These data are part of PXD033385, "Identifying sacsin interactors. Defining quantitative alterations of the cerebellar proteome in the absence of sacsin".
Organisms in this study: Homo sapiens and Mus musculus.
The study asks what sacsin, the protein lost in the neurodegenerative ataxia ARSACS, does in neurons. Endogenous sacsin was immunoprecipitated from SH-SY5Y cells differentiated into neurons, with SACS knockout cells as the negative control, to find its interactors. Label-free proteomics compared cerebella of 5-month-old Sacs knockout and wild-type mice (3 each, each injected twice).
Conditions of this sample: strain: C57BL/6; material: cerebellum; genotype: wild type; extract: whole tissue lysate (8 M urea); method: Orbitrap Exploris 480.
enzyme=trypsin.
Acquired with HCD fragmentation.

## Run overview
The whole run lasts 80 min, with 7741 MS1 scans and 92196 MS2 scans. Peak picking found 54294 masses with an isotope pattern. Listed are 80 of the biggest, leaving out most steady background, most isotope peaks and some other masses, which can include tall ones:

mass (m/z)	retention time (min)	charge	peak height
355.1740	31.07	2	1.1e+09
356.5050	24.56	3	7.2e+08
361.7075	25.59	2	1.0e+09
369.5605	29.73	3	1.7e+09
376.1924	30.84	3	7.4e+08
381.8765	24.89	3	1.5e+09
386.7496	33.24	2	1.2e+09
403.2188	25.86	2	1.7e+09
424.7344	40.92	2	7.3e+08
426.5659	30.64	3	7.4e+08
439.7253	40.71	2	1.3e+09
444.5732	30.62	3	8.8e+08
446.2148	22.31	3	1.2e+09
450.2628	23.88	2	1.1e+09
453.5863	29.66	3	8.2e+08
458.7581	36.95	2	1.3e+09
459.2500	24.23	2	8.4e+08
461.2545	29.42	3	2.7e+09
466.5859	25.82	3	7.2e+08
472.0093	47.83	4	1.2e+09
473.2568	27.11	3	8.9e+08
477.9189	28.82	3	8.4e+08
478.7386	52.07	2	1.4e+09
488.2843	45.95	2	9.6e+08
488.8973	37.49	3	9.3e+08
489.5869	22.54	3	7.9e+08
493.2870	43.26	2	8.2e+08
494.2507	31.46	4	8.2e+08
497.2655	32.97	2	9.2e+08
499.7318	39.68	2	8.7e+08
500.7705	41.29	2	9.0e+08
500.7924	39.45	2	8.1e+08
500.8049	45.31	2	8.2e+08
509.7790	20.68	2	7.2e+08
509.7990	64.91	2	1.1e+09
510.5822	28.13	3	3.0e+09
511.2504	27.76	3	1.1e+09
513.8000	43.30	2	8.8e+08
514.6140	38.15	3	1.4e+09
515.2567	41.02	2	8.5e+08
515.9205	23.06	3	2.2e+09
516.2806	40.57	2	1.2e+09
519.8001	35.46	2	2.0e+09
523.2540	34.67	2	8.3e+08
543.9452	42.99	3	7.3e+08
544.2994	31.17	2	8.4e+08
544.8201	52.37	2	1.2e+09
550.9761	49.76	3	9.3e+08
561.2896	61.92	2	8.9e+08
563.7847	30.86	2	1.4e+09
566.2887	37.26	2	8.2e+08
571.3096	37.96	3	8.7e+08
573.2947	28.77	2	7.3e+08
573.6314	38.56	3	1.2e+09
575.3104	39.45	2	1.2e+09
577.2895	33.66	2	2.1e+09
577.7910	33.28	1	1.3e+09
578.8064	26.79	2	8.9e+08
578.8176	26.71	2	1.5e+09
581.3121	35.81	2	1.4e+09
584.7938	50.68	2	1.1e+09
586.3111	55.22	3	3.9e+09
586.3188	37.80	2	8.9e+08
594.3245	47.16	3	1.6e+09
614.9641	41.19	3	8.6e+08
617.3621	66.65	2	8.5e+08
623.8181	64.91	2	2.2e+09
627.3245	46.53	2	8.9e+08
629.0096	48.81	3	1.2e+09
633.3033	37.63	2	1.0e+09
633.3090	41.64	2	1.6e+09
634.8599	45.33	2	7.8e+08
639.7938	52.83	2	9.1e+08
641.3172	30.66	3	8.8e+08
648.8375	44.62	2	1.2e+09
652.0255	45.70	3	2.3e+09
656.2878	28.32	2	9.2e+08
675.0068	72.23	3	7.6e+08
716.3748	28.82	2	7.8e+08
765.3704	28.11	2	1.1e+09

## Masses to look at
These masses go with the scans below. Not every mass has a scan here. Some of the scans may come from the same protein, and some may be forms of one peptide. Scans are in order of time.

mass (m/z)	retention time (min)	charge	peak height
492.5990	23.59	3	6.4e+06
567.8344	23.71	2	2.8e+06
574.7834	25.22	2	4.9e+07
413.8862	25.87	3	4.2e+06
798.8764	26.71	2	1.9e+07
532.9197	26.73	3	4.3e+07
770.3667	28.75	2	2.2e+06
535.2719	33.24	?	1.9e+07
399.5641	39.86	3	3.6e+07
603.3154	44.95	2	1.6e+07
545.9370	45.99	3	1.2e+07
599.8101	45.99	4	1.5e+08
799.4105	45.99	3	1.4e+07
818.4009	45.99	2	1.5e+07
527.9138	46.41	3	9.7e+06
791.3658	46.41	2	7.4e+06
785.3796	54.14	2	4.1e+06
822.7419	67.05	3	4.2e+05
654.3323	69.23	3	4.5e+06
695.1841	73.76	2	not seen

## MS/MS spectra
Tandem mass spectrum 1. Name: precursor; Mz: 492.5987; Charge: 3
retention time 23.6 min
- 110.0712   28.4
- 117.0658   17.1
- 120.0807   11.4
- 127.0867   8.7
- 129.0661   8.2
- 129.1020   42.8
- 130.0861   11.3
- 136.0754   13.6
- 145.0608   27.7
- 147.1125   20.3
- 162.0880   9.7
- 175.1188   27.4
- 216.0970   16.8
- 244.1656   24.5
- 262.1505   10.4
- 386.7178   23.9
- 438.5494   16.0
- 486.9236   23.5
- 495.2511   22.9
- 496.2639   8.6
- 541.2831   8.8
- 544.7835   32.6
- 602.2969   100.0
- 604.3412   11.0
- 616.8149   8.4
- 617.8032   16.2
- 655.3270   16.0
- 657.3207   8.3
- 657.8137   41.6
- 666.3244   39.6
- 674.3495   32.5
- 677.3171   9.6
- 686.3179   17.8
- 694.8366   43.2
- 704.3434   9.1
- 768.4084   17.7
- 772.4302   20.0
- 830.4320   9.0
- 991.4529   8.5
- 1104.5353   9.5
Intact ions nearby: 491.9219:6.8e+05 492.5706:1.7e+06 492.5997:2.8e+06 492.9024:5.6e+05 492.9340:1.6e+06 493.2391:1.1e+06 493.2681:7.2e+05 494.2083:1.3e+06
Putative peptide: KLNEYRLDEAPK (0.90)
From: Ubiquitin-like modifier-activating enzyme ATG7 (Atg7, Q9D906)
Labelled peaks:
147.1125,y(1)
244.1656,y(2)
496.2639,y(8) 2+
617.8032,y(10) 2+
674.3495,y(11) 2+
616.8149,b(10) 2+
129.1020,y(1)-H2O
130.0861,y(1)-NH3
655.3270,y(6)-NH3
486.9236,prec-NH3 3+
136.0754,immonium Y

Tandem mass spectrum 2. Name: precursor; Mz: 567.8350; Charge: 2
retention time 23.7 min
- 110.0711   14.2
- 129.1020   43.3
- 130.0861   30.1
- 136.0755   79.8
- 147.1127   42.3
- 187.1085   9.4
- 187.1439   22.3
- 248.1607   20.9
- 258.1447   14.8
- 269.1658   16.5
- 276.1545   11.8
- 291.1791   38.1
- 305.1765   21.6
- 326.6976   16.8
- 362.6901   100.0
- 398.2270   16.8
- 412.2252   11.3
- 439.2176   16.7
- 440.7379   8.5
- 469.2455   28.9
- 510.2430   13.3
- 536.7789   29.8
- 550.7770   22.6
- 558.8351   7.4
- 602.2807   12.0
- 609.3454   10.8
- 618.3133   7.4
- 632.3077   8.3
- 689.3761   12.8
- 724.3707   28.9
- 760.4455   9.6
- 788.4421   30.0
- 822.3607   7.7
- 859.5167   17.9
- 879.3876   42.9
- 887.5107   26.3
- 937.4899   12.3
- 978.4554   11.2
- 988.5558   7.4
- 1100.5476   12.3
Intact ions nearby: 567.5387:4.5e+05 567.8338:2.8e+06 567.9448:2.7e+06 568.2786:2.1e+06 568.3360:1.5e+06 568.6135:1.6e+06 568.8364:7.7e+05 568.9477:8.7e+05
Putative peptide: QRVFTGVVTK (0.90)
From: Cell division cycle and apoptosis regulator protein 1 (Ccar1, Q8CH18)
Labelled peaks:
147.1127,y(1)
248.1607,y(2)
689.3761,b(6)
788.4421,b(7)
887.5107,b(8)
988.5558,b(9)
129.1020,y(1)-H2O
130.0861,y(1)-NH3
760.4455,a(7)
859.5167,a(8)
558.8351,prec-H2O 2+
Probable co-eluting peptide: TIRTHDVGGYYYEK, charge 3, m/z 567.94; its peaks: y(2) 276.1545, y(3) 439.2176, y(4) 602.2807, b(5) 609.3454, b(6) 724.3707, y(7) 879.3876, b(9) 937.4899, y(8) 978.4554, b(10) 1100.5476

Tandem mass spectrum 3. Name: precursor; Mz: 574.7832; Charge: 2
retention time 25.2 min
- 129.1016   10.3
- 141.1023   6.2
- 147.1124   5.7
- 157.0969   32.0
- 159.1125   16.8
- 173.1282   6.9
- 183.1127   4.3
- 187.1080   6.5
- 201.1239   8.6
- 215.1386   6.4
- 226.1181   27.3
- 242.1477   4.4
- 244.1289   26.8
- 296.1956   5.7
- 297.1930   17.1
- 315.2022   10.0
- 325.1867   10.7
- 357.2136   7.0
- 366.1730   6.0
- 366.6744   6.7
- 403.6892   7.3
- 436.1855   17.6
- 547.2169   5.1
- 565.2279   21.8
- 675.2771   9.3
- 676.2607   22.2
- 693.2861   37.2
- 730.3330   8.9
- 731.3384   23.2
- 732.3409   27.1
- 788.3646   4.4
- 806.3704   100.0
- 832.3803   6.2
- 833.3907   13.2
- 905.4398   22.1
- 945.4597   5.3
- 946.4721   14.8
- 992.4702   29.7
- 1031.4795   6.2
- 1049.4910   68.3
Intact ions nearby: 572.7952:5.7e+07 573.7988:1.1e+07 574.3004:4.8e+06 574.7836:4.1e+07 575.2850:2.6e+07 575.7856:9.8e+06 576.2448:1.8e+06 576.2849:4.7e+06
Putative peptide: VGSVLQEGCEK (0.99)
From: Succinate dehydrogenase [ubiquinone] flavoprotein subunit, mitochondrial (Sdha, Q8K2B3)
Labelled peaks:
147.1124,y(1)
436.1855,y(4)
565.2279,y(5)
693.2861,y(6)
806.3704,y(7)
403.6892,y(7) 2+
905.4398,y(8)
992.4702,y(9)
1049.4910,y(10)
157.0969,b(2)
244.1289,b(3)
547.2169,y(5)-H2O
675.2771,y(6)-H2O
676.2607,y(6)-NH3
788.3646,y(7)-H2O
1031.4795,y(10)-H2O
226.1181,b(3)-H2O
325.1867,b(4)-H2O
129.1016,a(2)
159.1125,int SV-CO
187.1080,int SV
242.1477,int LQ
357.2136,int GSVL

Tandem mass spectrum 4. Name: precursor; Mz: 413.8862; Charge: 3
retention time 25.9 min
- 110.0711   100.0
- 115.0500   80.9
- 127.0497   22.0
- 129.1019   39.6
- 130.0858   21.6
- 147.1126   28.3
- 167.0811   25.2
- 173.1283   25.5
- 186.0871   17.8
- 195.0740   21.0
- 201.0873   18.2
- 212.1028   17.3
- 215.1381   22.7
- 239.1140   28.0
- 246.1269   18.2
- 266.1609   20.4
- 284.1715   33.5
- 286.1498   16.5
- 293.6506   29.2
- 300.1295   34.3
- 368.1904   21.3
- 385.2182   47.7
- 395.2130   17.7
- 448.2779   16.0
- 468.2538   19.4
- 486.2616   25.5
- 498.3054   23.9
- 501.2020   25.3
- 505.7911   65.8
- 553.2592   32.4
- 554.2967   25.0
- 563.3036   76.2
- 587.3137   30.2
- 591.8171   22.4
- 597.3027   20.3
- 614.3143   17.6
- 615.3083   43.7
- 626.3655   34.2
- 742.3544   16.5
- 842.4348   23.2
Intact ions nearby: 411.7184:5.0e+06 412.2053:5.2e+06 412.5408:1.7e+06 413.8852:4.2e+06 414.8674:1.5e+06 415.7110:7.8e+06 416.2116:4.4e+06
Putative peptide: GGDDRIGALTHK (0.99)
From: Hydroxyacylglutathione hydrolase, mitochondrial (Hagh, Q99KB8)
Labelled peaks:
147.1126,y(1)
284.1715,y(2)
385.2182,y(3)
498.3054,y(4)
626.3655,y(6)
448.2779,y(8) 2+
505.7911,y(9) 2+
563.3036,y(10) 2+
591.8171,y(11) 2+
115.0500,b(2)
501.2020,b(5)
742.3544,b(8)
129.1019,y(1)-H2O
130.0858,y(1)-NH3
266.1609,y(2)-H2O
368.1904,y(3)-NH3
554.2967,y(10)-H2O 2+
215.1381,int LT
239.1140,int TH
110.0711,immonium H

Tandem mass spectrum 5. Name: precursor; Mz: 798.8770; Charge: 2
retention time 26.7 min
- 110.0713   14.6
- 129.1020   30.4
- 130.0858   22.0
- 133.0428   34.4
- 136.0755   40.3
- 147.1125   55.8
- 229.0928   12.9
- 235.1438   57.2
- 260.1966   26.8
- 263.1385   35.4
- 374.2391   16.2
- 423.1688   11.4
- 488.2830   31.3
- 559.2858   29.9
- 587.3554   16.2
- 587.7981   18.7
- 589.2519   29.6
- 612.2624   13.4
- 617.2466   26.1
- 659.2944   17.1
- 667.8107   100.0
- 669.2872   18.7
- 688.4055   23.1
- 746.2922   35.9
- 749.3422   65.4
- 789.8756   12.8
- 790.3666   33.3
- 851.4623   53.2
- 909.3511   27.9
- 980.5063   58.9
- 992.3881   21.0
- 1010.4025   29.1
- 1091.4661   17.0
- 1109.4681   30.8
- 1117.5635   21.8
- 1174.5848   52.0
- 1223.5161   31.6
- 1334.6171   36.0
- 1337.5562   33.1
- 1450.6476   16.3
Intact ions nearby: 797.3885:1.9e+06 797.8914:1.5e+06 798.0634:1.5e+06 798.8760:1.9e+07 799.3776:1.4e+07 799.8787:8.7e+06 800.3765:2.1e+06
Putative peptide: VYC[Carbamidomethyl]GHEYTVNNLK (0.99)
From: Hydroxyacylglutathione hydrolase, mitochondrial (Hagh, Q99KB8)
Labelled peaks:
147.1125,y(1)
260.1966,y(2)
374.2391,y(3)
488.2830,y(4)
587.3554,y(5)
688.4055,y(6)
851.4623,y(7)
980.5063,y(8)
1117.5635,y(9)
559.2858,y(9) 2+
1174.5848,y(10)
587.7981,y(10) 2+
1334.6171,y(11)
667.8107,y(11) 2+
749.3422,y(12) 2+
263.1385,b(2)
423.1688,b(3)
617.2466,b(5)
746.2922,b(6)
909.3511,b(7)
1010.4025,b(8)
1109.4681,b(9)
1223.5161,b(10)
612.2624,b(10) 2+
1337.5562,b(11)
669.2872,b(11) 2+
1450.6476,b(12)
129.1020,y(1)-H2O
130.0858,y(1)-NH3
659.2944,y(11)-NH3 2+
992.3881,b(8)-H2O
1091.4661,b(9)-H2O
235.1438,a(2)
589.2519,a(5)
789.8756,prec-H2O 2+
790.3666,prec-NH3 2+
229.0928,int NN
110.0713,immonium H
133.0428,immonium C(cam)
136.0755,immonium Y

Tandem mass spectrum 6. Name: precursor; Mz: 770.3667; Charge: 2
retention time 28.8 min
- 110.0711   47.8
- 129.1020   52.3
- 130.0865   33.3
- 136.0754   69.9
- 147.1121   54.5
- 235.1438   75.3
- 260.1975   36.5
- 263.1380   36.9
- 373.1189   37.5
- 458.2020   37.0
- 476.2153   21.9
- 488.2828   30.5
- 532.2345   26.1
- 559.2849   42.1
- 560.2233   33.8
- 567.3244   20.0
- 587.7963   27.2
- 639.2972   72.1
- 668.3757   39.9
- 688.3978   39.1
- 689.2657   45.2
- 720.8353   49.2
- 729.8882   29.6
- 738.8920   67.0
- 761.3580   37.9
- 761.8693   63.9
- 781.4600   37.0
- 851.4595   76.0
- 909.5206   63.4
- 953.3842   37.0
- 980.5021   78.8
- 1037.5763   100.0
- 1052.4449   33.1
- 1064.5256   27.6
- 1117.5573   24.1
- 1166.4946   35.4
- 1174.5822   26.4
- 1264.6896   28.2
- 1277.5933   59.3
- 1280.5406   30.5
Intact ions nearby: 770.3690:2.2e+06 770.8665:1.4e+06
Relative to scan 5, the neutral mass is about 57.02 Da lighter. The peaks in common include scan 5's y(4), y(6), y(7), y(8), y(9), y(9) 2+, y(10) and y(10) 2+. Shifted by that mass: that scan's b(5) to 560.2233, b(6) to 689.2657, b(8) to 953.3842, b(9) to 1052.4449, b(10) to 1166.4946.
Putative peptide: VYCGHEYTVNNLK (0.99)
From: Hydroxyacylglutathione hydrolase, mitochondrial (Hagh, Q99KB8)
Labelled peaks:
147.1121,y(1)
260.1975,y(2)
488.2828,y(4)
688.3978,y(6)
851.4595,y(7)
980.5021,y(8)
1117.5573,y(9)
559.2849,y(9) 2+
1174.5822,y(10)
587.7963,y(10) 2+
1277.5933,y(11)
639.2972,y(11) 2+
720.8353,y(12) 2+
263.1380,b(2)
560.2233,b(5)
689.2657,b(6)
953.3842,b(8)
1052.4449,b(9)
1166.4946,b(10)
1280.5406,b(11)
129.1020,y(1)-H2O
130.0865,y(1)-NH3
235.1438,a(2)
532.2345,a(5)
761.3580,prec-H2O 2+
110.0711,immonium H
136.0754,immonium Y

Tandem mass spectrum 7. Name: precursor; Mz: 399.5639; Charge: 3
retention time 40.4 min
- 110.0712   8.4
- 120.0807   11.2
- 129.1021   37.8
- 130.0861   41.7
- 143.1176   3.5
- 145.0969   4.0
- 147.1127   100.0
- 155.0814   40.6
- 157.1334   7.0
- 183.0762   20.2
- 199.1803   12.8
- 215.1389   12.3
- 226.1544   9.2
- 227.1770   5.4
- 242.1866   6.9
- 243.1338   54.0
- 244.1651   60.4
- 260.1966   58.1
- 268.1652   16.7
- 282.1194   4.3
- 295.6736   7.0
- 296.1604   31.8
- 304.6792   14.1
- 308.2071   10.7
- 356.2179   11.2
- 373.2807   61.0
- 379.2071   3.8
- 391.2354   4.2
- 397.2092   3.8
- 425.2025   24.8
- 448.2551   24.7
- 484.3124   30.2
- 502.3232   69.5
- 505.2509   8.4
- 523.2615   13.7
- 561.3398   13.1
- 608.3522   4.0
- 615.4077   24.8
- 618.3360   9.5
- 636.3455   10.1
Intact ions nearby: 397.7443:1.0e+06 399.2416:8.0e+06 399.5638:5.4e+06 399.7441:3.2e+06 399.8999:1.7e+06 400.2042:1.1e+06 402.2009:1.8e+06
Putative peptide: LQHGSILGFPK (0.99)
From: Glutamate dehydrogenase 1, mitochondrial (Glud1, P26443) (or a close relative)
Labelled peaks:
147.1127,y(1)
244.1651,y(2)
391.2354,y(3)
448.2551,y(4)
561.3398,y(5)
379.2071,b(3)
523.2615,b(5)
636.3455,b(6)
129.1021,y(1)-H2O
130.0861,y(1)-NH3
226.1544,y(2)-H2O
505.2509,b(5)-H2O
618.3360,b(6)-H2O
608.3522,a(6)
282.1194,int HGS
110.0712,immonium H
120.0807,immonium F

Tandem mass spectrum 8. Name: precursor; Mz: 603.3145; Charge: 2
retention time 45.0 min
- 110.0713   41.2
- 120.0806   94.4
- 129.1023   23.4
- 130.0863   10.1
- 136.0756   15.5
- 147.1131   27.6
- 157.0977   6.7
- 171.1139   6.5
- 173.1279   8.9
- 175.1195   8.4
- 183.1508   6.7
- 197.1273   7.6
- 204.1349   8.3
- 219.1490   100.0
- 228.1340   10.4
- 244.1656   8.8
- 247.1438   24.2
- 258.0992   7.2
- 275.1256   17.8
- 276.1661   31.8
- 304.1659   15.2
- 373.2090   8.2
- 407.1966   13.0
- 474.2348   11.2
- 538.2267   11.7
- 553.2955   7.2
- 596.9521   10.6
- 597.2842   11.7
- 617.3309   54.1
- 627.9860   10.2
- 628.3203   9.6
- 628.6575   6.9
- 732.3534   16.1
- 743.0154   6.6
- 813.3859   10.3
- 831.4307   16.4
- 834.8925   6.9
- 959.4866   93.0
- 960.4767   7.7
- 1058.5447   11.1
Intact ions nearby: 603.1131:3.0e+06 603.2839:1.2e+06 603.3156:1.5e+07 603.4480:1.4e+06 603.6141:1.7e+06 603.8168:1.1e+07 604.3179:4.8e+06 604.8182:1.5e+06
Putative peptide: FVGAVDPIMEK (0.99)
From: Argininosuccinate lyase (Asl, Q91YI0)
Labelled peaks:
147.1131,y(1)
407.1966,y(3)
617.3309,y(5)
732.3534,y(6)
831.4307,y(7)
959.4866,y(9)
1058.5447,y(10)
247.1438,b(2)
304.1659,b(3)
129.1023,y(1)-H2O
130.0863,y(1)-NH3
219.1490,a(2)
276.1661,a(3)
157.0977,int VG
171.1139,int AV
228.1340,int VGA
120.0806,immonium F

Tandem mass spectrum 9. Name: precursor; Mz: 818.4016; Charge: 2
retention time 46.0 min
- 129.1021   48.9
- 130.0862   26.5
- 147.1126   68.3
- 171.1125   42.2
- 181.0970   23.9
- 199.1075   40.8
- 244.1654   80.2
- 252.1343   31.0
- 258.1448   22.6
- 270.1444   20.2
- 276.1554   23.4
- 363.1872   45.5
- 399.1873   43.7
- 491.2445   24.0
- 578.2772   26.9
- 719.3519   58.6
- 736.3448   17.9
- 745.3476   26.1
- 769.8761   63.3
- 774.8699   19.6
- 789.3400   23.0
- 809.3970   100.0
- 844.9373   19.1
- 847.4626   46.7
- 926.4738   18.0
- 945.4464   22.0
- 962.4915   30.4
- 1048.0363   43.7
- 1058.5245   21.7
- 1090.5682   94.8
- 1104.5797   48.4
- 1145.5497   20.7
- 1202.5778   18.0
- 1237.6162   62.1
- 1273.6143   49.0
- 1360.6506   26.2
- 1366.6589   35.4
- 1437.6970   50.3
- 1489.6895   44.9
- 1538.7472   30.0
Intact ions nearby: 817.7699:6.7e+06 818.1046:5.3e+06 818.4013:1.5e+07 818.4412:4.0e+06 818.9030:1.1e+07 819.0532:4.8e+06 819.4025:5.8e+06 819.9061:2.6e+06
Putative peptide: PTAEFQDRISGASEK (0.99)
From: Glutamate dehydrogenase 1, mitochondrial (Glud1, P26443)
Labelled peaks:
147.1126,y(1)
276.1554,y(2)
363.1872,y(3)
491.2445,y(5)
578.2772,y(6)
847.4626,y(8)
962.4915,y(9)
1237.6162,y(11)
1366.6589,y(12)
1437.6970,y(13)
719.3519,y(13) 2+
1538.7472,y(14)
769.8761,y(14) 2+
199.1075,b(2)
270.1444,b(3)
399.1873,b(4)
789.3400,b(7)
945.4464,b(8)
1058.5245,b(9)
1145.5497,b(10)
1202.5778,b(11)
1273.6143,b(12)
1360.6506,b(13)
1489.6895,b(14)
745.3476,b(14) 2+
129.1021,y(1)-H2O
130.0862,y(1)-NH3
258.1448,y(2)-H2O
181.0970,b(2)-H2O
252.1343,b(3)-H2O
736.3448,b(14)-H2O 2+
171.1125,a(2)
809.3970,prec-H2O 2+

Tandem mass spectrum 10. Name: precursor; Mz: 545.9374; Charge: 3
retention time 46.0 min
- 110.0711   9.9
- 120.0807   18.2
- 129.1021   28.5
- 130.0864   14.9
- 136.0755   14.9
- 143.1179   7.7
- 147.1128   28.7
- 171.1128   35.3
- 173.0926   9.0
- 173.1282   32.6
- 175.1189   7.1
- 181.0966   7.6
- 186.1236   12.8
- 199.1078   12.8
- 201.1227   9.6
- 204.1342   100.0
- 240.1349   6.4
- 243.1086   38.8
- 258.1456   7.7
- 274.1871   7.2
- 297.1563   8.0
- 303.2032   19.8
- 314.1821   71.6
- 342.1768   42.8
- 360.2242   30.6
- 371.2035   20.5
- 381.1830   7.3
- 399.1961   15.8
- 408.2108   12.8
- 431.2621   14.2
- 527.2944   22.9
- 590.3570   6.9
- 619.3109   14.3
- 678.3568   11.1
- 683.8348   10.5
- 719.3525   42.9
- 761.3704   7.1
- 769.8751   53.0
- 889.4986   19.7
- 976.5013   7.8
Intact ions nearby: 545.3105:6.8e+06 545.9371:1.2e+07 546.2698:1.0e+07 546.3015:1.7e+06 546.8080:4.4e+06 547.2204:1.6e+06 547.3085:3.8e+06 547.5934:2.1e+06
The same neutral mass as scan 9, in a different charge state and at about the same time. Shared peaks include scan 9's b(2), y(1), y(13) 2+ and y(14) 2+.
Putative peptide: PTAEFQDRISGASEK (0.90)
From: Glutamate dehydrogenase 1, mitochondrial (Glud1, P26443)
Labelled peaks:
147.1128,y(1)
619.3109,y(11) 2+
683.8348,y(12) 2+
719.3525,y(13) 2+
769.8751,y(14) 2+
199.1078,b(2)
129.1021,y(1)-H2O
130.0864,y(1)-NH3
258.1456,y(2)-H2O
173.0926,y(3)-H2O 2+
181.0966,b(2)-H2O
171.1128,a(2)
120.0807,immonium F

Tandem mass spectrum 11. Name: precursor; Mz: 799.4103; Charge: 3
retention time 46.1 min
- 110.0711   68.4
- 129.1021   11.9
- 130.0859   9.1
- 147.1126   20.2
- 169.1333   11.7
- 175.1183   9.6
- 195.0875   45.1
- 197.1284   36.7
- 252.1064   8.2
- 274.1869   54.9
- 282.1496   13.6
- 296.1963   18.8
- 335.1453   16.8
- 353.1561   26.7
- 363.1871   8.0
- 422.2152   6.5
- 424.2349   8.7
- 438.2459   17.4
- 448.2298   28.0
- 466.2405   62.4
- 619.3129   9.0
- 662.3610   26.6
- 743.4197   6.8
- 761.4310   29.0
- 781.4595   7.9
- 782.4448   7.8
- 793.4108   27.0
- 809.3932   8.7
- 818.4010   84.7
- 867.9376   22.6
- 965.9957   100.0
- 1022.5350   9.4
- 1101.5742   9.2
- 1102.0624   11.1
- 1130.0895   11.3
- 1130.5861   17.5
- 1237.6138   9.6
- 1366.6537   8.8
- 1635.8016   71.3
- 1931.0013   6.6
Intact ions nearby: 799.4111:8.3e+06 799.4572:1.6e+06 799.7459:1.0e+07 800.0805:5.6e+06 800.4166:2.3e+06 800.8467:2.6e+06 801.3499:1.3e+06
Against scan 9, the neutral mass is about 760.42 Da heavier. The two peak together, so the shorter may have broken off the longer in the ion source. Shared peaks include scan 9's y(1), y(3), y(11) and y(12).
Putative peptide: HGGTIPVVPTAEFQDRISGASEK (0.99)
From: Glutamate dehydrogenase 1, mitochondrial (Glud1, P26443)
Labelled peaks:
147.1126,y(1)
363.1871,y(3)
424.2349,y(8) 2+
1237.6138,y(11)
619.3129,y(11) 2+
1366.6537,y(12)
1635.8016,y(15)
818.4010,y(15) 2+
867.9376,y(16) 2+
1931.0013,y(18)
965.9957,y(18) 2+
1022.5350,y(19) 2+
1101.5742,y(21) 2+
1130.0895,y(22) 2+
195.0875,b(2)
252.1064,b(3)
353.1561,b(4)
466.2405,b(5)
282.1496,b(6) 2+
662.3610,b(7)
761.4310,b(8)
129.1021,y(1)-H2O
130.0859,y(1)-NH3
809.3932,y(15)-H2O 2+
335.1453,b(4)-H2O
448.2298,b(5)-H2O
743.4197,b(8)-H2O
438.2459,a(5)
793.4108,prec-H2O 3+
169.1333,int PV-CO
197.1284,int PV
296.1963,int PVV
110.0711,immonium H
1130.5861,y(22) 2+ isotope

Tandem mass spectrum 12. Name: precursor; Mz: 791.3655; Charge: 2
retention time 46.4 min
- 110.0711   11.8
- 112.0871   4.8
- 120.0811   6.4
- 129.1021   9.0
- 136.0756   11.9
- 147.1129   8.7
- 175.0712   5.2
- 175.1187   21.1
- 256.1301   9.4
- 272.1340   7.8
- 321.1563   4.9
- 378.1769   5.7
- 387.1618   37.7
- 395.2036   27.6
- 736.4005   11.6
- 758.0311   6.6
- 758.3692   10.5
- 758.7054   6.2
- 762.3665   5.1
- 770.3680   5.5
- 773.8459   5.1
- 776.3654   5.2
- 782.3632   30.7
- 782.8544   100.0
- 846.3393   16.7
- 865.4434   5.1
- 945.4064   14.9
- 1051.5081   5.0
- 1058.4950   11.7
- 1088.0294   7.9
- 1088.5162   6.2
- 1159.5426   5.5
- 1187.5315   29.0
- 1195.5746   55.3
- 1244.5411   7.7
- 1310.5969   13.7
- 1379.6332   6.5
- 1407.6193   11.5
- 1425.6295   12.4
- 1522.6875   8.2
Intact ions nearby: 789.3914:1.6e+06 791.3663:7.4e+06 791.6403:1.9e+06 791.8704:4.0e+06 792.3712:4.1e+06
Putative peptide: RDDGSWEVIEGYR (0.99)
From: Glutamate dehydrogenase 1, mitochondrial (Glud1, P26443) (or a close relative)
Labelled peaks:
175.1187,y(1)
395.2036,y(3)
736.4005,y(6)
865.4434,y(7)
1051.5081,y(8)
1195.5746,y(10)
1310.5969,y(11)
1425.6295,y(12)
272.1340,b(2)
387.1618,b(3)
846.3393,b(7)
945.4064,b(8)
1058.4950,b(9)
1187.5315,b(10)
1244.5411,b(11)
1407.6193,b(12)
321.1563,y(2)-NH3
378.1769,y(3)-NH3
1159.5426,a(10)
782.3632,prec-H2O 2+
782.8544,prec-NH3 2+
112.0871,immonium R-NH3
136.0756,immonium Y

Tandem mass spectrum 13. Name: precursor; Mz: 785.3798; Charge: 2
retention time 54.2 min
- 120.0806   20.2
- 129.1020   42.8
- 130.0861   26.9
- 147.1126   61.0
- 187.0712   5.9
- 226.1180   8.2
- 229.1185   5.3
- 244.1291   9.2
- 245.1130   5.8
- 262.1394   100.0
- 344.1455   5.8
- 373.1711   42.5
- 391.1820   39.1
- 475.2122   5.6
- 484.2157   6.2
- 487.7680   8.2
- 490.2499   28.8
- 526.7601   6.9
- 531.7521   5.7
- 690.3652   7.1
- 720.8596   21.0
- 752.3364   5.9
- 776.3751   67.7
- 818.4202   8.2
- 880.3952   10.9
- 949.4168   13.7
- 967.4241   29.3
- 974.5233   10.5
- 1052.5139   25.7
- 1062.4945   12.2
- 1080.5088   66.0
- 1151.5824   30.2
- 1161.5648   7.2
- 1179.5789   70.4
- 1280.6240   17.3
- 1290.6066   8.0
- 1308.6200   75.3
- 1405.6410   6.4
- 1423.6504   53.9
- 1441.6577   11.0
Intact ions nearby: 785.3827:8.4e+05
Putative peptide: EGFFDRGASIVEDK (0.99)
From: Glutamate dehydrogenase 1, mitochondrial (Glud1, P26443) (or a close relative)
Labelled peaks:
147.1126,y(1)
262.1394,y(2)
391.1820,y(3)
490.2499,y(4)
690.3652,y(6)
818.4202,y(8)
974.5233,y(9)
487.7680,y(9) 2+
720.8596,y(13) 2+
187.0712,b(2)
752.3364,b(6)
880.3952,b(8)
967.4241,b(9)
484.2157,b(9) 2+
1080.5088,b(10)
1179.5789,b(11)
1308.6200,b(12)
1423.6504,b(13)
129.1020,y(1)-H2O
130.0861,y(1)-NH3
244.1291,y(2)-H2O
245.1130,y(2)-NH3
373.1711,y(3)-H2O
949.4168,b(9)-H2O
475.2122,b(9)-H2O 2+
1062.4945,b(10)-H2O
531.7521,b(10)-H2O 2+
1161.5648,b(11)-H2O
1290.6066,b(12)-H2O
1405.6410,b(13)-H2O
1052.5139,a(10)
1151.5824,a(11)
1280.6240,a(12)
776.3751,prec-H2O 2+
229.1185,int VE
344.1455,int VED
120.0806,immonium F

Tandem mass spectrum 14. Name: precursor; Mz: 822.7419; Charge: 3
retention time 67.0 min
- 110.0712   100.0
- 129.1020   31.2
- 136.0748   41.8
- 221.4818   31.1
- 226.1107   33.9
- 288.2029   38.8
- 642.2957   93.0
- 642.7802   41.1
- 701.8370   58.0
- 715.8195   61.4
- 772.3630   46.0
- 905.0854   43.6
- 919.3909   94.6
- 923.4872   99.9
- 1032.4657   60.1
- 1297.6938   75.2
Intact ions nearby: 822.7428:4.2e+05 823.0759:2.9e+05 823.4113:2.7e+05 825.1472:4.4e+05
Putative peptide: DAYRSGGPDLHNFISSGFVTLGR (0.90)
From: Isoform 2 of Protein shisa-6 (Shisa6, Q3UH99-2) (or a close relative)
Labelled peaks:
923.4872,y(9)
1297.6938,y(12)
919.3909,b(9)
1032.4657,b(10)
642.2957,b(12) 2+
715.8195,b(13) 2+
772.3630,b(14) 2+
110.0712,immonium H
136.0748,immonium Y

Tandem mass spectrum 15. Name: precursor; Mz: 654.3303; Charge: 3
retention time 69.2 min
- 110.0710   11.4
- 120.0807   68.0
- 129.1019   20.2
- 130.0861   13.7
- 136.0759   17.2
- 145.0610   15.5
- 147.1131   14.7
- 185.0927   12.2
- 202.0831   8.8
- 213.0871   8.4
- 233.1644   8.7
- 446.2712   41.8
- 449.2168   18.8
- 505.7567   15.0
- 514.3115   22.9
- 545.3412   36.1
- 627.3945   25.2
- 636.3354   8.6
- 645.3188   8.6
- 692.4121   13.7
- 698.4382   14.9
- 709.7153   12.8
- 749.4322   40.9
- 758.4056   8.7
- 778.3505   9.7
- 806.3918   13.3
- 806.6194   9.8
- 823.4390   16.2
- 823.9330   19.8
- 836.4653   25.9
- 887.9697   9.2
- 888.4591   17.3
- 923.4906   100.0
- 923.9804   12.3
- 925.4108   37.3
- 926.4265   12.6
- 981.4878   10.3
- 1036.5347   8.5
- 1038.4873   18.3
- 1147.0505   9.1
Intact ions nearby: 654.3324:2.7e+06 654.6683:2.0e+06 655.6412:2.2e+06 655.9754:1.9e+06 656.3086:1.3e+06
Putative peptide: SGGPDLHNFISSGFVTLGR (0.99)
From: Isoform 2 of Protein shisa-6 (Shisa6, Q3UH99-2) (or a close relative)
Labelled peaks:
446.2712,y(4)
545.3412,y(5)
692.4121,y(6)
749.4322,y(7)
836.4653,y(8)
923.4906,y(9)
145.0610,b(2)
202.0831,b(3)
778.3505,b(8)
925.4108,b(9)
1038.4873,b(10)
185.0927,int PD-CO
213.0871,int PD
110.0710,immonium H
120.0807,immonium F

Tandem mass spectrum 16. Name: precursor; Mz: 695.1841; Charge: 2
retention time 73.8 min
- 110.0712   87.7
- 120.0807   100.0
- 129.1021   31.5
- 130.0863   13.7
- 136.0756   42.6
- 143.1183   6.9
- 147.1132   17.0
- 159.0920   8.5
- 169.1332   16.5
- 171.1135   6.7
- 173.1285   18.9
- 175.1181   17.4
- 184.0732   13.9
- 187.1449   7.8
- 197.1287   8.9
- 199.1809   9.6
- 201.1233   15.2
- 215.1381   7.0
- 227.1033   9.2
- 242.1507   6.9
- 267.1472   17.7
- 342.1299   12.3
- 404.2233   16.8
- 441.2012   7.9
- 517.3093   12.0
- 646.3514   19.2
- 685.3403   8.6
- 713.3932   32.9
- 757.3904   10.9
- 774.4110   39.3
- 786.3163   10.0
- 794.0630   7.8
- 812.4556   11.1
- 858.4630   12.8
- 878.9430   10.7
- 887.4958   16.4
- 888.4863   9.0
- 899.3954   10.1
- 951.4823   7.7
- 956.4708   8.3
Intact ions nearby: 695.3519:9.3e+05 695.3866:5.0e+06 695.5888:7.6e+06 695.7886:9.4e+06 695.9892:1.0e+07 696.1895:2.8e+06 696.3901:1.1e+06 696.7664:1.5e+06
Putative peptide: unidentified

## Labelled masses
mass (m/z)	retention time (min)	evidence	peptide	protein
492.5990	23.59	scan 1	KLNEYRLDEAPK	Atg7
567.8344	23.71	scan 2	QRVFTGVVTK	Ccar1
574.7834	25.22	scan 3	VGSVLQEGCEK	Sdha
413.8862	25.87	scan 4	GGDDRIGALTHK	Hagh
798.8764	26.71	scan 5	VYC[Carbamidomethyl]GHEYTVNNLK	Hagh
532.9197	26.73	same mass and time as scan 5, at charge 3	VYC[Carbamidomethyl]GHEYTVNNLK	Hagh
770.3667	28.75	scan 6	VYCGHEYTVNNLK	Hagh
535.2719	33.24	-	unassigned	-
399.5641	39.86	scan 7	LQHGSILGFPK	Glud1 (or a close relative)
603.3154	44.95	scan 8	FVGAVDPIMEK	Asl
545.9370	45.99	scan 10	PTAEFQDRISGASEK	Glud1
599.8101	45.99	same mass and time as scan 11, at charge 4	HGGTIPVVPTAEFQDRISGASEK	Glud1
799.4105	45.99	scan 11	HGGTIPVVPTAEFQDRISGASEK	Glud1
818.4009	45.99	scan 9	PTAEFQDRISGASEK	Glud1
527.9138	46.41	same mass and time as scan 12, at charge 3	RDDGSWEVIEGYR	Glud1 (or a close relative)
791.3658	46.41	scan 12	RDDGSWEVIEGYR	Glud1 (or a close relative)
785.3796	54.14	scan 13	EGFFDRGASIVEDK	Glud1 (or a close relative)
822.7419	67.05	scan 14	DAYRSGGPDLHNFISSGFVTLGR	Shisa6 (or a close relative)
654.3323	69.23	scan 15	SGGPDLHNFISSGFVTLGR	Shisa6 (or a close relative)
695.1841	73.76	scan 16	unassigned	-

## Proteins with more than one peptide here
- Scans 4, 5 and 6: 2 peptides of Hydroxyacylglutathione hydrolase, mitochondrial (Hagh, Q99KB8). These scans cover residues 126-137 and 218-230 of its 309 residues.
- Scans 7, 9, 10, 11, 12 and 13: 5 peptides of Glutamate dehydrogenase 1, mitochondrial (Glud1, P26443). These scans cover residues 71-84, 124-136, 353-363 and 481-503 of its 558 residues. 3 of the peptides could also come from a close relative.
- Scans 14 and 15: 2 peptides of Isoform 2 of Protein shisa-6 (Shisa6, Q3UH99-2). These scans cover residues 278-300 of its 557 residues. Each could also come from a close relative.